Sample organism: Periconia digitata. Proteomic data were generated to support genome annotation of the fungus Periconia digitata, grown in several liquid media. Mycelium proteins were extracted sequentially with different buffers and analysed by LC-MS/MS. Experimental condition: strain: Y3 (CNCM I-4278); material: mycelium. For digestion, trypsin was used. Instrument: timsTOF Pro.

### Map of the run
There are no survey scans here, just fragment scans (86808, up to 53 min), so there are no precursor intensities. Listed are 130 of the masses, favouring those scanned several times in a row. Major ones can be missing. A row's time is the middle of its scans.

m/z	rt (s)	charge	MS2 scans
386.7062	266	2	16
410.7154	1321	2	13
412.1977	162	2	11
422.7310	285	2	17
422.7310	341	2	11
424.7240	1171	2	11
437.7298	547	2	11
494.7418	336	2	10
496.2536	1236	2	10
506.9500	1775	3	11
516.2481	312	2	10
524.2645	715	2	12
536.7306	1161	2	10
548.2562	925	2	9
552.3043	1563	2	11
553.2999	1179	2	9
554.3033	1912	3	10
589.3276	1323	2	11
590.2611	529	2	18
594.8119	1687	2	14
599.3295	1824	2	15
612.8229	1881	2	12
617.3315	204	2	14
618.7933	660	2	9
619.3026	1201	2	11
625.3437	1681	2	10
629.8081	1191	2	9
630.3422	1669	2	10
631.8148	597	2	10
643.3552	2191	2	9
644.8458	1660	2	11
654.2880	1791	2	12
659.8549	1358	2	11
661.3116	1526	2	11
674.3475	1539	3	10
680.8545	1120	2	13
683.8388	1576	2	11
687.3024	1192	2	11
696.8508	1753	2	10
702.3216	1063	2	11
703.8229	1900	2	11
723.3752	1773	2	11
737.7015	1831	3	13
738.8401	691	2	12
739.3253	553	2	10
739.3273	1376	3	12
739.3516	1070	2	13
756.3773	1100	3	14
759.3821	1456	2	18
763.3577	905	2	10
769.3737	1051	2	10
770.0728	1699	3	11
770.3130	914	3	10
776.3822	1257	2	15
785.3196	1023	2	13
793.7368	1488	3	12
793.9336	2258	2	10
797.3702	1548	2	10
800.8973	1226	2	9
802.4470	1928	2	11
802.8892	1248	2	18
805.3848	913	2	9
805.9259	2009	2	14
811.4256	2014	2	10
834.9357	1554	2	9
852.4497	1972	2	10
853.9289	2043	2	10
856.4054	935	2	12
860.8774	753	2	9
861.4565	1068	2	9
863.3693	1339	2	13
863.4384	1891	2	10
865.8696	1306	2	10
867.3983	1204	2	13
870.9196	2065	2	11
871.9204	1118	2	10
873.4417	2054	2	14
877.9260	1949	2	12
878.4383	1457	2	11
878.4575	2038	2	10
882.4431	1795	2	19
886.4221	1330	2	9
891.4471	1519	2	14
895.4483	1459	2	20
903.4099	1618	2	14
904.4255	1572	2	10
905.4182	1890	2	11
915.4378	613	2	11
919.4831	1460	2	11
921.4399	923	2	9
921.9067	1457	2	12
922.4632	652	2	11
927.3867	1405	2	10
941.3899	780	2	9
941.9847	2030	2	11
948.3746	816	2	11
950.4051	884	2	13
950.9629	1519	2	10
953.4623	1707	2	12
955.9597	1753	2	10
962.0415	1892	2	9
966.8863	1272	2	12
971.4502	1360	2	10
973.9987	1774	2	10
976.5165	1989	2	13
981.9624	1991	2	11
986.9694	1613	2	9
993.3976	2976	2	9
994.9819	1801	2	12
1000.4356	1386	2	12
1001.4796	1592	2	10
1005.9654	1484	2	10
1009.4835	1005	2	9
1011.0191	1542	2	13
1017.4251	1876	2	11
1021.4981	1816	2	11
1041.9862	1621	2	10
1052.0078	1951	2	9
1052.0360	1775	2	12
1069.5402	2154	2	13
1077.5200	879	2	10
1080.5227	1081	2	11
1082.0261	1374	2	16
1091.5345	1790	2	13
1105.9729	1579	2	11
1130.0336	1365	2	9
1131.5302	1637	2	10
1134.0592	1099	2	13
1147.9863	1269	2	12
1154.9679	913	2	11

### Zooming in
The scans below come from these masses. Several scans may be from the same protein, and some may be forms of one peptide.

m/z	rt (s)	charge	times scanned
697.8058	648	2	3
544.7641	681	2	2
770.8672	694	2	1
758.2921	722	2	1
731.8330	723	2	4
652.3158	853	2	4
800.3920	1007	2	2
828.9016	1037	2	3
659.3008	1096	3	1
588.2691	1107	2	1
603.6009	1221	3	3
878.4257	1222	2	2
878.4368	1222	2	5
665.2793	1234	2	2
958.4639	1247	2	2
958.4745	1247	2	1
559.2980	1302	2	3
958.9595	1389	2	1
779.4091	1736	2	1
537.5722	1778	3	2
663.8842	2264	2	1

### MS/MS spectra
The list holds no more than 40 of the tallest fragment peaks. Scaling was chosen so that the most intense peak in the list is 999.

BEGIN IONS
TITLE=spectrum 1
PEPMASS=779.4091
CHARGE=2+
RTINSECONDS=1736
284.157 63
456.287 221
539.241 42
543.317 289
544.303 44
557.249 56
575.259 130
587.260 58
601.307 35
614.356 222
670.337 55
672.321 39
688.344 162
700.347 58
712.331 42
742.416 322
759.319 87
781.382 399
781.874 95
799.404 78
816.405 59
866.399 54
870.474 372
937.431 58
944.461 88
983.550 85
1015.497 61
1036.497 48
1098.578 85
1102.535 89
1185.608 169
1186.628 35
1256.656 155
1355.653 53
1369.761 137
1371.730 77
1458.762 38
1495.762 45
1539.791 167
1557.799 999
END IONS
Best hit: TSLASDIQQASPLAR - firm
From: Uncharacterized protein (PDIGIT_LOCUS10396, A0A9W4ULX9)
Annotated peaks:
- b3-H2O, 284.157
- y4, 456.287
- y5, 543.317
- b6-H2O, 557.249
- b6, 575.259
- y6, 614.356
- b7-H2O, 670.337
- b7, 688.344
- y7, 742.416
- b8, 816.405
- y8, 870.474
- b9, 944.461
- y9, 983.550
- b10, 1015.497
- y10, 1098.578
- b11, 1102.535
- y11, 1185.608
- y12, 1256.656
- p, 1557.799

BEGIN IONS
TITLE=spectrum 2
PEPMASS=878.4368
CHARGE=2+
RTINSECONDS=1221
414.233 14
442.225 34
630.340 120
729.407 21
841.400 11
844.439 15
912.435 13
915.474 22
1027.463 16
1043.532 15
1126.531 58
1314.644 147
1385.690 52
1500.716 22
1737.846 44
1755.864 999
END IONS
Best hit: VGVDAPSSQADVPGTVEK - good
From: Nuclear segregation protein (PDIGIT_LOCUS7696, A0A9W4UHY6)
Annotated peaks:
- a5, 414.233
- b5, 442.225
- y6, 630.340
- y7, 729.407
- b9, 841.400
- y8, 844.439
- b10, 912.435
- y9, 915.474
- b11, 1027.463
- y10, 1043.532
- b12, 1126.531
- y13, 1314.644
- y14, 1385.690
- y15, 1500.716
- p, 1755.864

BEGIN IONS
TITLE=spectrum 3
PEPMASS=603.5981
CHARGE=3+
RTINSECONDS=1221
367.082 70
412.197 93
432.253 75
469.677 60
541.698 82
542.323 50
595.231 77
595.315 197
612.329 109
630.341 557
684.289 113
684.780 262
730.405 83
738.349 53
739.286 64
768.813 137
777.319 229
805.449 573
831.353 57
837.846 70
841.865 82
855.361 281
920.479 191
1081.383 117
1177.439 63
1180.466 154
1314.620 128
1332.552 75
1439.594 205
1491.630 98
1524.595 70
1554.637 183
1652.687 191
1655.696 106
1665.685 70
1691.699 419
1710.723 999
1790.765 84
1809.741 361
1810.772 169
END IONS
Best hit: VGVDAPSSQADVPGTVEK with an iron(III) ion in place of three protons (+52.911 Da); the site is not settled - tentative
From: Nuclear segregation protein (PDIGIT_LOCUS7696, A0A9W4UHY6), if the peptide is right
Annotated peaks:
- y6-H2O, 612.329
- y6, 630.341
- y13^2+, 684.289
- y15-NH3^2+, 768.813
- y15^2+, 777.319
- y17^2+, 855.361
- y16, 1652.687
- y17-H2O, 1691.699

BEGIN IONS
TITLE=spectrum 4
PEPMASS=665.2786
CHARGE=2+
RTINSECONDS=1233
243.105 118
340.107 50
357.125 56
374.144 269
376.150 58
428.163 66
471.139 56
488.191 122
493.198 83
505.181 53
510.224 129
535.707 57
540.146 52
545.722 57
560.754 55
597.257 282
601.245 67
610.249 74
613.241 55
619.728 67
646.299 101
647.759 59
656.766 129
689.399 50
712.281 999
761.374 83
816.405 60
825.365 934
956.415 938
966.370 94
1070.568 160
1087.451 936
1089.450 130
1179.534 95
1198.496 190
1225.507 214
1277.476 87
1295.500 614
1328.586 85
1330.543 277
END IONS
Best hit: NQMMLDSYGDR - firm
From: Uncharacterized protein (PDIGIT_LOCUS10396, A0A9W4ULX9)
Annotated peaks:
- b2, 243.105
- b3-NH3, 357.125
- b3, 374.144
- y4-NH3, 493.198
- b4, 505.181
- y4, 510.224
- y9-NH3^2+, 535.707
- y5, 597.257
- b5-NH3, 601.245
- p-NH3^2+, 656.766
- y6, 712.281
- y7, 825.365
- y8, 956.415
- b8-NH3, 966.370
- y9, 1087.451

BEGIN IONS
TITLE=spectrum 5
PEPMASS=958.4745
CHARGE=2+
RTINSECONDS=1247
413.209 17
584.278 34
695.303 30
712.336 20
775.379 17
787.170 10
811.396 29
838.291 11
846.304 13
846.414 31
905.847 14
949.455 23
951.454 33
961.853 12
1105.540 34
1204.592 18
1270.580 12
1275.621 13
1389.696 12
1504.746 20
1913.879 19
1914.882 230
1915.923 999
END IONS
Best hit: NQAVNGGAVSATAELEQEK - good
From: Nuclear segregation protein (PDIGIT_LOCUS7696, A0A9W4UHY6)
Annotated peaks:
- b4, 413.209
- b6, 584.278
- b8-NH3, 695.303
- b8, 712.336
- y6, 775.379
- b9, 811.396
- y7, 846.414
- p-H2O^2+, 949.455
- b11-H2O, 951.454
- y10, 1105.540
- y11, 1204.592
- b14, 1270.580
- y12, 1275.621
- y14, 1389.696
- p, 1915.923

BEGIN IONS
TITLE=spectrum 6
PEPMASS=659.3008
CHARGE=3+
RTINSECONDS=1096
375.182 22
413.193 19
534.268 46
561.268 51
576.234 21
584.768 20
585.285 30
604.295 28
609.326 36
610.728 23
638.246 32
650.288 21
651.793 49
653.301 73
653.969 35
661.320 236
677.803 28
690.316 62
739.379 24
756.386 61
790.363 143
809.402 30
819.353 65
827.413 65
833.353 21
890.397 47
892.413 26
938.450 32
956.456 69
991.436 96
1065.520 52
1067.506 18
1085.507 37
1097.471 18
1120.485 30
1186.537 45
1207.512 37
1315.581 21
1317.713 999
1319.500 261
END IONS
Best hit: EIDRLEAEETEGATDAAR - good
From: Nuclear segregation protein (PDIGIT_LOCUS7696, A0A9W4UHY6)
Annotated peaks:
- b10-H2O^2+, 584.768
- y6, 604.295
- b5-H2O, 609.326
- p-H2O^3+, 653.301
- y7, 661.320
- b12-H2O^2+, 677.803
- b6, 756.386
- y8, 790.363
- b7-H2O, 809.402
- b7, 827.413
- b8-H2O, 938.450
- b8, 956.456
- b9-H2O, 1067.506
- b9, 1085.507
- b10, 1186.537
- b11, 1315.581

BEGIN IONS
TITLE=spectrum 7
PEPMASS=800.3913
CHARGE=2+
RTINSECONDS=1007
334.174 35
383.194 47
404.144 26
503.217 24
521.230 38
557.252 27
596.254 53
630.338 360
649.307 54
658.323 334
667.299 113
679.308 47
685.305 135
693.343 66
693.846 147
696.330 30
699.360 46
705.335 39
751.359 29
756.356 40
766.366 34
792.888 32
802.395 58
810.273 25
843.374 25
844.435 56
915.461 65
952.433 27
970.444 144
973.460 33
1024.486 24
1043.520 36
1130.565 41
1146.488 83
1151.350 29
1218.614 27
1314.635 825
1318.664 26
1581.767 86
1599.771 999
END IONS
Compared with scan 2, the neutral mass is about 156.09 Da lighter. Recurring here: scan 2's y6, y8, y9, y10 and y13. Shifted by that mass: that scan's b9 to 685.305 (b7 here), b10 to 756.356 (b8 here), b12 to 970.444 (b10 here).
Best hit: VDAPSSQADVPGTVEK - firm
From: Nuclear segregation protein (PDIGIT_LOCUS7696, A0A9W4UHY6)
Annotated peaks:
- b4, 383.194
- b6, 557.252
- y6, 630.338
- y13-NH3^2+, 649.307
- b7-H2O, 667.299
- b7, 685.305
- y14^2+, 693.343
- b8, 756.356
- y8, 844.435
- y9, 915.461
- b10-H2O, 952.433
- b10, 970.444
- y10, 1043.520
- y11, 1130.565
- y13, 1314.635
- p, 1599.771

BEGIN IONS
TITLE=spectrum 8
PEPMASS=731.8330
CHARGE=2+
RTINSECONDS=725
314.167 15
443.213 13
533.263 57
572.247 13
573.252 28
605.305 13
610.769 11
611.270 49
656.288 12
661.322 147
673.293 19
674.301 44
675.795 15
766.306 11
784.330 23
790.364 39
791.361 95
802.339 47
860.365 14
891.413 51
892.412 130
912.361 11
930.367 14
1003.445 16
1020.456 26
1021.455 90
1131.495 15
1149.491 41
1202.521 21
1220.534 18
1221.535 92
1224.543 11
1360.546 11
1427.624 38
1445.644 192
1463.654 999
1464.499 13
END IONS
Relative to scan 6, the neutral mass is about 513.23 Da lighter. Recurring here: that scan's y7 and y8. Moved by the same mass: scan 6's b10 to 673.293 (b6 here), b11 to 802.339 (b7 here).
Best hit: LEAEETEGATDAAR - firm
From: Nuclear segregation protein (PDIGIT_LOCUS7696, A0A9W4UHY6)
Annotated peaks:
- b3, 314.167
- b4, 443.213
- y5, 533.263
- b5, 572.247
- y12^2+, 610.769
- y7, 661.322
- b6, 673.293
- b7-H2O, 784.330
- y8, 790.364
- b7, 802.339
- y9, 891.413
- y10, 1020.456
- y11-H2O, 1131.495
- y11, 1149.491
- y12-H2O, 1202.521
- y12, 1220.534

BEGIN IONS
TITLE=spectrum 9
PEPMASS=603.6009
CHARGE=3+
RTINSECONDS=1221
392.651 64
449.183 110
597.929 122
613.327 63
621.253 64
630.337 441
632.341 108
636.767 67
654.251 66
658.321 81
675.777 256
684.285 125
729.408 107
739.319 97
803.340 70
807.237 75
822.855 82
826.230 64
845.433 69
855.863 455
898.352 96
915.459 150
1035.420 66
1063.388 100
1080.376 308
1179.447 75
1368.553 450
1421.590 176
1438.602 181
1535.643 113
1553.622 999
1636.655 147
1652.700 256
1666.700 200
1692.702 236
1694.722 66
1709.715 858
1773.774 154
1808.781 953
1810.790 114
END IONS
Best hit: VGVDAPSSQADVPGTVEK and an iron(III) ion in place of three protons (+52.911 Da), position not fixed by the fragments - tentative
From: Nuclear segregation protein (PDIGIT_LOCUS7696, A0A9W4UHY6), if the peptide is right
Annotated peaks:
- y8^2+, 449.183
- p-NH3^3+, 597.929
- y6-NH3, 613.327
- y6, 630.337
- y13-NH3^2+, 675.777
- y13^2+, 684.285
- y7, 729.408
- b11, 1080.376
- b12, 1179.447
- y14-NH3, 1421.590
- y14, 1438.602
- y15, 1553.622
- y16, 1652.700
- y17-NH3, 1692.702
- y17, 1709.715
- p, 1808.781

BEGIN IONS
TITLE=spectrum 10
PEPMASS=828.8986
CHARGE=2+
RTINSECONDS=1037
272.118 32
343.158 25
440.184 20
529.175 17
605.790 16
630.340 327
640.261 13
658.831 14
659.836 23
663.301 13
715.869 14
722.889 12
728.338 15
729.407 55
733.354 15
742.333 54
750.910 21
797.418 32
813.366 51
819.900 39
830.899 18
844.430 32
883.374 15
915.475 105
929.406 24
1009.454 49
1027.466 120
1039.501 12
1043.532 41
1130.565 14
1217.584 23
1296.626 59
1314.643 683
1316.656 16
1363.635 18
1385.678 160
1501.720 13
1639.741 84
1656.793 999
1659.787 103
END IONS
Compared with scan 7, this peptide measures about 57.01 Da heavier. Shared peaks include scan 7's y6, y8, y9, y10, y11 and y13. Shifted by that mass: scan 7's b7 to 742.333 (b8 here), b8 to 813.366 (b9 here), b10 to 1027.466 (b11 here).
Best hit: GVDAPSSQADVPGTVEK - firm
From: Nuclear segregation protein (PDIGIT_LOCUS7696, A0A9W4UHY6)
Annotated peaks:
- b3, 272.118
- b4, 343.158
- y6, 630.340
- y7, 729.407
- b8, 742.333
- b9, 813.366
- p-H2O^2+, 819.900
- y8, 844.430
- y9, 915.475
- b11-H2O, 1009.454
- b11, 1027.466
- y10, 1043.532
- y11, 1130.565
- y12, 1217.584
- y13-H2O, 1296.626
- y13, 1314.643
- b15-H2O, 1363.635
- y14, 1385.678
- p, 1656.793

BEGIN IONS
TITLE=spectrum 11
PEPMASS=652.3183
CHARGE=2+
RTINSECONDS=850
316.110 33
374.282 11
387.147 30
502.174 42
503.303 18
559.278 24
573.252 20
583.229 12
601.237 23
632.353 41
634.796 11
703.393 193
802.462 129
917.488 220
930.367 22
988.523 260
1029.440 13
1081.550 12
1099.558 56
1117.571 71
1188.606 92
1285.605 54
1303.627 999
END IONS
Best hit: DAEADVAEEVKK - firm
From: Nuclear segregation protein (PDIGIT_LOCUS7696, A0A9W4UHY6)
Annotated peaks:
- b3, 316.110
- y3, 374.282
- b4, 387.147
- b5, 502.174
- y10^2+, 559.278
- b6-H2O, 583.229
- b6, 601.237
- y5, 632.353
- y6, 703.393
- y7, 802.462
- y8, 917.488
- b9, 930.367
- y9, 988.523
- b10, 1029.440
- y10-H2O, 1099.558
- y10, 1117.571
- y11, 1188.606
- p, 1303.627

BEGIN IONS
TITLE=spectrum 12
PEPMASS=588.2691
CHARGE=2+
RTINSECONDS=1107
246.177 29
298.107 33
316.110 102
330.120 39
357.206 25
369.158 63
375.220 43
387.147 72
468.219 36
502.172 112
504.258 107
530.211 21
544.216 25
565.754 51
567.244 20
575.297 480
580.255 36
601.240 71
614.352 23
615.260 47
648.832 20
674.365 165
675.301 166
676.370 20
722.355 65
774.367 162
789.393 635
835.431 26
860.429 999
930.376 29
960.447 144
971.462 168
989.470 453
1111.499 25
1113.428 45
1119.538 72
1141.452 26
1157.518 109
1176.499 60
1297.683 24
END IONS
Relative to scan 11, this peptide measures about 128.10 Da lighter. The peaks in common include scan 11's b3, b4, b5 and b6. Moved by the same mass: that scan's y3 to 246.177 (y2 here), y5 to 504.258 (y4 here), y6 to 575.297 (y5 here), y7 to 674.365 (y6 here), y8 to 789.393 (y7 here).
Best hit: DAEADVAEEVK - firm
From: Nuclear segregation protein (PDIGIT_LOCUS7696, A0A9W4UHY6)
Annotated peaks:
- y2, 246.177
- b3, 316.110
- y3-H2O, 357.206
- y3, 375.220
- b4, 387.147
- b5, 502.172
- y4, 504.258
- y5, 575.297
- b6, 601.240
- y6, 674.365
- y7, 789.393
- y8, 860.429
- y9-H2O, 971.462
- y9, 989.470

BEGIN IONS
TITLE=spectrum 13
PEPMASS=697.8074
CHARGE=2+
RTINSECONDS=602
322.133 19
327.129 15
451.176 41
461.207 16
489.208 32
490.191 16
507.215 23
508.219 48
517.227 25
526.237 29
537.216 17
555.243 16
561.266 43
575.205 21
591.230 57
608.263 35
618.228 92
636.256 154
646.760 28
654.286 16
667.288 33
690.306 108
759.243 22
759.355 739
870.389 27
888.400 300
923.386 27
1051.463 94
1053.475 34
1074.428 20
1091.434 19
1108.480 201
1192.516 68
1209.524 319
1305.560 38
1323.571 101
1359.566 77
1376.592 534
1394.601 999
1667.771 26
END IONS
Best hit: ANTGYEPTQEER - firm
From: Uncharacterized protein (PDIGIT_LOCUS10396, A0A9W4ULX9)
Annotated peaks:
- b4-NH3, 327.129
- internal TGYE, 451.176
- b5-H2O, 489.208
- b5-NH3, 490.191
- b5, 507.215
- y8-H2O^2+, 517.227
- y8^2+, 526.237
- y4, 561.266
- a6, 608.263
- b6, 636.256
- y6, 759.355
- y7-H2O, 870.389
- y7, 888.400
- y8, 1051.463
- b10-NH3, 1074.428
- y9, 1108.480
- y10-NH3, 1192.516
- y10, 1209.524
- y11-H2O, 1305.560
- y11, 1323.571
- p, 1394.601

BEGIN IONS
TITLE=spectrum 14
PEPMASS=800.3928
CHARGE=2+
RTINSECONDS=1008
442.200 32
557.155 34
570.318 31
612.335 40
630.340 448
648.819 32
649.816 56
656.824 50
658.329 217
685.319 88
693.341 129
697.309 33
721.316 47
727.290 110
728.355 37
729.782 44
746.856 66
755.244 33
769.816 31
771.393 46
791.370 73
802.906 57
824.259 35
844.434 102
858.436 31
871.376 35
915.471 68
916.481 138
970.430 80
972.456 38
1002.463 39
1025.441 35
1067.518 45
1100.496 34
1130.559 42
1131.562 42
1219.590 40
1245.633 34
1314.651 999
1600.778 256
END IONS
The same precursor as scan 7 and at about the same time. Shared peaks include that scan's b7, b10, y6, y8, y9, y11, y13 and y14^2+.
Best hit: VDAPSSQADVPGTVEK - firm
From: Nuclear segregation protein (PDIGIT_LOCUS7696, A0A9W4UHY6)
Annotated peaks:
- y6-H2O, 612.335
- y6, 630.340
- y13-H2O^2+, 648.819
- b7, 685.319
- y14^2+, 693.341
- p-H2O^2+, 791.370
- y8, 844.434
- b9, 871.376
- y9, 915.471
- b10, 970.430
- b11, 1067.518
- y11, 1130.559
- y11 M+1, 1131.562
- y13, 1314.651

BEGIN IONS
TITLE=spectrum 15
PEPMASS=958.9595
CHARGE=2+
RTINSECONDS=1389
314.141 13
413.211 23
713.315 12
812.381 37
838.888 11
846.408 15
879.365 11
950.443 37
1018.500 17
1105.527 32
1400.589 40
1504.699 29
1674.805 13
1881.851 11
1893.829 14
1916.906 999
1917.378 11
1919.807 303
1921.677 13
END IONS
Compared with scan 5, the neutral mass is about 0.97 Da heavier. The peaks in common include that scan's b4, y7 and y10. Shifted by that mass: scan 5's b8 to 713.315, b9 to 812.381.
Best hit: NQAVN[+0.9840]GGAVSATAELEQEK - good
From: Nuclear segregation protein (PDIGIT_LOCUS7696, A0A9W4UHY6)
Annotated peaks:
- b3, 314.141
- b4, 413.211
- b8, 713.315
- b9, 812.381
- y7, 846.408
- p-NH3^2+, 950.443
- y9, 1018.500
- y10, 1105.527
- y15, 1504.699
- y17, 1674.805
- p, 1916.906

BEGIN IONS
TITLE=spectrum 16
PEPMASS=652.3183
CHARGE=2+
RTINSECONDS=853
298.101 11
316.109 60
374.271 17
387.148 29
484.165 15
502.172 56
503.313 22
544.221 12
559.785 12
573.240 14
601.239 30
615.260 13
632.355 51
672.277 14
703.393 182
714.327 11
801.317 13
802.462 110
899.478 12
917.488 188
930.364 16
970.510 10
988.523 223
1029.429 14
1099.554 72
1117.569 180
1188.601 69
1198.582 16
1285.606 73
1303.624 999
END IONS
Same precursor as scan 11 and at about the same time. Shared peaks include that scan's b10, y5, y6, y7, y8, y9, y10 and y11.
Best hit: DAEADVAEEVKK - firm
From: Nuclear segregation protein (PDIGIT_LOCUS7696, A0A9W4UHY6)
Annotated peaks:
- b3-H2O, 298.101
- b3, 316.109
- y3, 374.271
- b4, 387.148
- b5-H2O, 484.165
- b5, 502.172
- y4, 503.313
- b6, 601.239
- y5, 632.355
- b7, 672.277
- y6, 703.393
- b8, 801.317
- y7, 802.462
- y8-H2O, 899.478
- y8, 917.488
- b9, 930.364
- y9-H2O, 970.510
- y9, 988.523
- b10, 1029.429
- y10-H2O, 1099.554
- y10, 1117.569
- y11, 1188.601
- p, 1303.624

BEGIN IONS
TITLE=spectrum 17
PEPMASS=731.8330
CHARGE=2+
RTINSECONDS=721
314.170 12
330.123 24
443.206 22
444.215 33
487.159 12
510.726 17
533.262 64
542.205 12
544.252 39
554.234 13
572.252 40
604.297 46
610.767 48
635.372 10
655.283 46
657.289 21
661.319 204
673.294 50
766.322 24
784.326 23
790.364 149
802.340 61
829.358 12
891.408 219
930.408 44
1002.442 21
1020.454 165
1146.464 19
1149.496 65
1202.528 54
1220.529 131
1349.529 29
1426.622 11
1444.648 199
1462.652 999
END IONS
The same precursor as scan 8 and at about the same time. Recurring here: scan 8's y5, y7, y8, y9, y10, y11, y12 and y12^2+.
Best hit: LEAEETEGATDAAR - firm
From: Nuclear segregation protein (PDIGIT_LOCUS7696, A0A9W4UHY6)
Annotated peaks:
- b3, 314.170
- b4, 443.206
- y10^2+, 510.726
- y5, 533.262
- a5, 544.252
- b5-H2O, 554.234
- b5, 572.252
- y6, 604.297
- y12^2+, 610.767
- b6-H2O, 655.283
- y7, 661.319
- b6, 673.294
- b7-H2O, 784.326
- y8, 790.364
- b7, 802.340
- y9, 891.408
- b9, 930.408
- y10-H2O, 1002.442
- y10, 1020.454
- b11, 1146.464
- y11, 1149.496
- y12-H2O, 1202.528
- y12, 1220.529
- p, 1462.652

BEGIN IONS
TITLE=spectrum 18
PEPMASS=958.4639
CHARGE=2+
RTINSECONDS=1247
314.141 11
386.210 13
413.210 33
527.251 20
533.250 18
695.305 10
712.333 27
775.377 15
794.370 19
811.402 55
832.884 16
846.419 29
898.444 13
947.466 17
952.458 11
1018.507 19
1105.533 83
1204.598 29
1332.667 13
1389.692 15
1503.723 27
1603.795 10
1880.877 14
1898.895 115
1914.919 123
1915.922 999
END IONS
Same precursor as scan 5 and at about the same time. Shared peaks include scan 5's b4, b8, b9, y6, y7, y10, y11 and y14.
Best hit: NQAVNGGAVSATAELEQEK - firm
From: Nuclear segregation protein (PDIGIT_LOCUS7696, A0A9W4UHY6)
Annotated peaks:
- b3, 314.141
- y3-H2O, 386.210
- b4, 413.210
- b5, 527.251
- y4, 533.250
- b8-NH3, 695.305
- b8, 712.333
- y6, 775.377
- b9-NH3, 794.370
- b9, 811.402
- y7, 846.419
- b10, 898.444
- y8, 947.466
- b11-NH3, 952.458
- y9, 1018.507
- y10, 1105.533
- y11, 1204.598
- y13, 1332.667
- y14, 1389.692
- y15, 1503.723
- p, 1915.922

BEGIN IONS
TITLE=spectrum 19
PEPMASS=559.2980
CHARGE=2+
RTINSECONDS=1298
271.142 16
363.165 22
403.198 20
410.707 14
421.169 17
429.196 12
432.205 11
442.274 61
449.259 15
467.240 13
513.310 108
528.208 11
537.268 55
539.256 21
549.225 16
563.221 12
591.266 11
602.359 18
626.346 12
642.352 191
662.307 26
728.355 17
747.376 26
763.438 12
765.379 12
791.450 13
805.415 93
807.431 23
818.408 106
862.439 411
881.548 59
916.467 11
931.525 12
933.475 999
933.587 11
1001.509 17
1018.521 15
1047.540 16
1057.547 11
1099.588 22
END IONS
Best hit: AIAGYEAGLRP - firm
From: Uncharacterized protein (PDIGIT_LOCUS10396, A0A9W4ULX9)
Annotated peaks:
- internal AGYE, 421.169
- y4, 442.274
- y9^2+, 467.240
- y5, 513.310
- y6, 642.352
- y7, 805.415
- y8, 862.439
- y9, 933.475

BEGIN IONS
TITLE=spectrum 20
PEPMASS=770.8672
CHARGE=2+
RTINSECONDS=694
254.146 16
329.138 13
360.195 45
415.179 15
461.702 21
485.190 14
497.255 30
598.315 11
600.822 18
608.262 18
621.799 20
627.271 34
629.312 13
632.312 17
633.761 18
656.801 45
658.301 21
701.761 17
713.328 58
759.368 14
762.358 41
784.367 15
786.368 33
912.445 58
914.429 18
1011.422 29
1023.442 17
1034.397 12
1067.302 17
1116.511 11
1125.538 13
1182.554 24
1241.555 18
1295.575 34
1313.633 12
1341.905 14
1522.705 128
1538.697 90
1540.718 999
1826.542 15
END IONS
Best hit: EVADTLQASEHNAR - firm
From: FAD/NAD(P)-binding domain-containing protein (PDIGIT_LOCUS14731, A0A9W4UU72)
Annotated peaks:
- y3, 360.195
- b4, 415.179
- y4, 497.255
- b6, 629.312
- y12^2+, 656.801
- y6, 713.328
- p-NH3^2+, 762.358
- y7, 784.367
- b12, 1295.575
- p, 1540.718

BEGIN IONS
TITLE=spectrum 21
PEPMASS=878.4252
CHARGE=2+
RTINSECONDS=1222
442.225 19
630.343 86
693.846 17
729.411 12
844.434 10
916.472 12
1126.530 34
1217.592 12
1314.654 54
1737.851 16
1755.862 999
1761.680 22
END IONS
Same precursor as scan 2 and at about the same time. Shared peaks include that scan's b5, b12, y6, y7, y8 and y13.
Best hit: VGVDAPSSQADVPGTVEK - good
From: Nuclear segregation protein (PDIGIT_LOCUS7696, A0A9W4UHY6)
Annotated peaks:
- b5, 442.225
- y6, 630.343
- y7, 729.411
- y8, 844.434
- b12, 1126.530
- y12, 1217.592
- y13, 1314.654
- p, 1755.862

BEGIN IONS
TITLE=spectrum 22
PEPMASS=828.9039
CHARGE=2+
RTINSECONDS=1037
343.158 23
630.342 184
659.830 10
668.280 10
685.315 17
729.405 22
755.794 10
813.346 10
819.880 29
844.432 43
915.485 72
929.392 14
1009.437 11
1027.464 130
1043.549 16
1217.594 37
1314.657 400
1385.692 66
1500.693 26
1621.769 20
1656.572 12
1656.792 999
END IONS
The same precursor as scan 10 and at about the same time. The peaks in common include scan 10's y6, y7, y8, y9, y10, y12, y13 and y14.
Best hit: GVDAPSSQADVPGTVEK - firm
From: Nuclear segregation protein (PDIGIT_LOCUS7696, A0A9W4UHY6)
Annotated peaks:
- b4, 343.158
- y6, 630.342
- y7, 729.405
- y8, 844.432
- y9, 915.485
- b11-H2O, 1009.437
- b11, 1027.464
- y10, 1043.549
- y12, 1217.594
- y13, 1314.657
- y14, 1385.692
- y15, 1500.693
- p, 1656.792

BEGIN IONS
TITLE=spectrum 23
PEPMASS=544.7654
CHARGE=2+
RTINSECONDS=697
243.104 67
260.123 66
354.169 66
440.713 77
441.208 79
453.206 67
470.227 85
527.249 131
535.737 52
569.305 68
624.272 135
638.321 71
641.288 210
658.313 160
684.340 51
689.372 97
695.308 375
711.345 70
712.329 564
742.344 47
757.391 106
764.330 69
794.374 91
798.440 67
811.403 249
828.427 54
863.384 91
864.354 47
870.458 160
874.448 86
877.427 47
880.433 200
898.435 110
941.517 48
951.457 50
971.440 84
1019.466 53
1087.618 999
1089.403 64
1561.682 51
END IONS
Compared with scan 18, this peptide measures about 827.40 Da lighter. Recurring here: scan 18's b5, b8, b9 and b10.
Best hit: NQAVNGGAVSAT - firm
From: Nuclear segregation protein (PDIGIT_LOCUS7696, A0A9W4UHY6)
Annotated peaks:
- b2, 243.104
- y3-H2O, 260.123
- b5, 527.249
- b7-NH3, 624.272
- b7, 641.288
- y8-H2O, 658.313
- b8-NH3, 695.308
- b8, 712.329
- y9-H2O, 757.391
- b9-NH3, 794.374
- b9, 811.403
- y10-H2O, 828.427
- b10-H2O, 880.433
- b10, 898.435
- b11-H2O, 951.457

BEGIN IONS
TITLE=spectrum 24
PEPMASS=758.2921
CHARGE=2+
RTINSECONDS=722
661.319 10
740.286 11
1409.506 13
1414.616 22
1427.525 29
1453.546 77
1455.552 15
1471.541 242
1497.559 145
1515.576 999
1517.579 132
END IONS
Best hit: LEAEETEGATDAAR with an iron(III) ion in place of three protons (+52.911 Da); the site is not settled - tentative
From: Nuclear segregation protein (PDIGIT_LOCUS7696, A0A9W4UHY6), if the peptide is right
Annotated peaks:
- y7, 661.319
- p, 1515.576

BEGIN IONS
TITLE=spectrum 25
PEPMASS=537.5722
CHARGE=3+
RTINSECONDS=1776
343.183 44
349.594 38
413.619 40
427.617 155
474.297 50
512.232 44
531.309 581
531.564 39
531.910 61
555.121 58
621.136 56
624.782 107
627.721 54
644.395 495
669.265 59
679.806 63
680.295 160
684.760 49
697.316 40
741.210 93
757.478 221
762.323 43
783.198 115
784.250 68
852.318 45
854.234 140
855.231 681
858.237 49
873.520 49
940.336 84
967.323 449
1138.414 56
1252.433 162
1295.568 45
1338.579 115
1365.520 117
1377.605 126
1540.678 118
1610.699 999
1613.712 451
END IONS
Best hit: no peptide assigned

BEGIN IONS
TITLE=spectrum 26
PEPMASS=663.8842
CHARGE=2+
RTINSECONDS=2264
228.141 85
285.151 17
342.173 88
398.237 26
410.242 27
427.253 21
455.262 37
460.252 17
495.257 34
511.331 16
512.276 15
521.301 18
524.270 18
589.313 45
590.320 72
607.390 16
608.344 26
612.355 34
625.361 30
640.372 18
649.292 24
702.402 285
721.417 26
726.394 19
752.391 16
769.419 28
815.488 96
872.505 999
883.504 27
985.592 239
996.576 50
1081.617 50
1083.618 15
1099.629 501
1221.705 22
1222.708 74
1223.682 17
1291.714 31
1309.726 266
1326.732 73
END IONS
Best hit: NLNIGIIEELAK - firm
From: Nuclear segregation protein (PDIGIT_LOCUS7696, A0A9W4UHY6)
Annotated peaks:
- b3, 342.173
- internal LNIG, 398.237
- b4, 455.262
- b5-NH3, 495.257
- b5, 512.276
- y5, 589.313
- b6-NH3, 608.344
- b6, 625.361
- y6, 702.402
- b7-NH3, 721.417
- y7, 815.488
- y8, 872.505
- y9, 985.592
- y10-H2O, 1081.617
- y10, 1099.629

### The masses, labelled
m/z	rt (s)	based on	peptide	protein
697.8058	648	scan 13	ANTGYEPTQEER	Uncharacterized protein (A0A9W4ULX9)
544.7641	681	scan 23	NQAVNGGAVSAT	Nuclear segregation protein (A0A9W4UHY6)
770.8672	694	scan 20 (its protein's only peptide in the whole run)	EVADTLQASEHNAR	FAD/NAD(P)-binding domain-containing protein (A0A9W4UU72) (rests on one peptide)
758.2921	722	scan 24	LEAEETEGATDAAR plus an iron(III) ion in place of three protons (+52.911 Da), site not determined (only a guess)	Nuclear segregation protein (A0A9W4UHY6), if the peptide is right
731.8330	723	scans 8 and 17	LEAEETEGATDAAR	Nuclear segregation protein (A0A9W4UHY6)
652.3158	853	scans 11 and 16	DAEADVAEEVKK	Nuclear segregation protein (A0A9W4UHY6)
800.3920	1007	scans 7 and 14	VDAPSSQADVPGTVEK	Nuclear segregation protein (A0A9W4UHY6)
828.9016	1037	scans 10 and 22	GVDAPSSQADVPGTVEK	Nuclear segregation protein (A0A9W4UHY6)
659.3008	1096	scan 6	EIDRLEAEETEGATDAAR	Nuclear segregation protein (A0A9W4UHY6)
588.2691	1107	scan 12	DAEADVAEEVK	Nuclear segregation protein (A0A9W4UHY6)
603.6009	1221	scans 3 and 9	VGVDAPSSQADVPGTVEK with an iron(III) ion in place of three protons (+52.911 Da); the site is not settled (only a guess)	Nuclear segregation protein (A0A9W4UHY6), if the peptide is right
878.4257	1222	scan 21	VGVDAPSSQADVPGTVEK	Nuclear segregation protein (A0A9W4UHY6)
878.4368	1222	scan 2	VGVDAPSSQADVPGTVEK	Nuclear segregation protein (A0A9W4UHY6)
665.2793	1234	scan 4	NQMMLDSYGDR	Uncharacterized protein (A0A9W4ULX9)
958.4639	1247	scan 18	NQAVNGGAVSATAELEQEK	Nuclear segregation protein (A0A9W4UHY6)
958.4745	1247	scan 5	NQAVNGGAVSATAELEQEK	Nuclear segregation protein (A0A9W4UHY6)
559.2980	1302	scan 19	AIAGYEAGLRP	Uncharacterized protein (A0A9W4ULX9)
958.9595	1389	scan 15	NQAVN[+0.9840]GGAVSATAELEQEK	Nuclear segregation protein (A0A9W4UHY6)
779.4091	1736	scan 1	TSLASDIQQASPLAR	Uncharacterized protein (A0A9W4ULX9)
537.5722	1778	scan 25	unknown	-
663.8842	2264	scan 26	NLNIGIIEELAK	Nuclear segregation protein (A0A9W4UHY6)

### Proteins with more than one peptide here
- Scans 1, 4, 13 and 19: 4 peptides of Uncharacterized protein (PDIGIT_LOCUS10396, A0A9W4ULX9). These scans cover residues 22-36, 120-142 and 151-161 of its 194 residues.
- Scans 2, 5, 6, 7, 8, 10, 11, 12, 14, 15, 16, 17, 18, 21, 22, 23 and 26: 10 peptides of Nuclear segregation protein (PDIGIT_LOCUS7696, A0A9W4UHY6). These scans cover residues 387-416, 442-459 and 465-495 of its 503 residues. Scans 3, 9 and 24 may belong here too.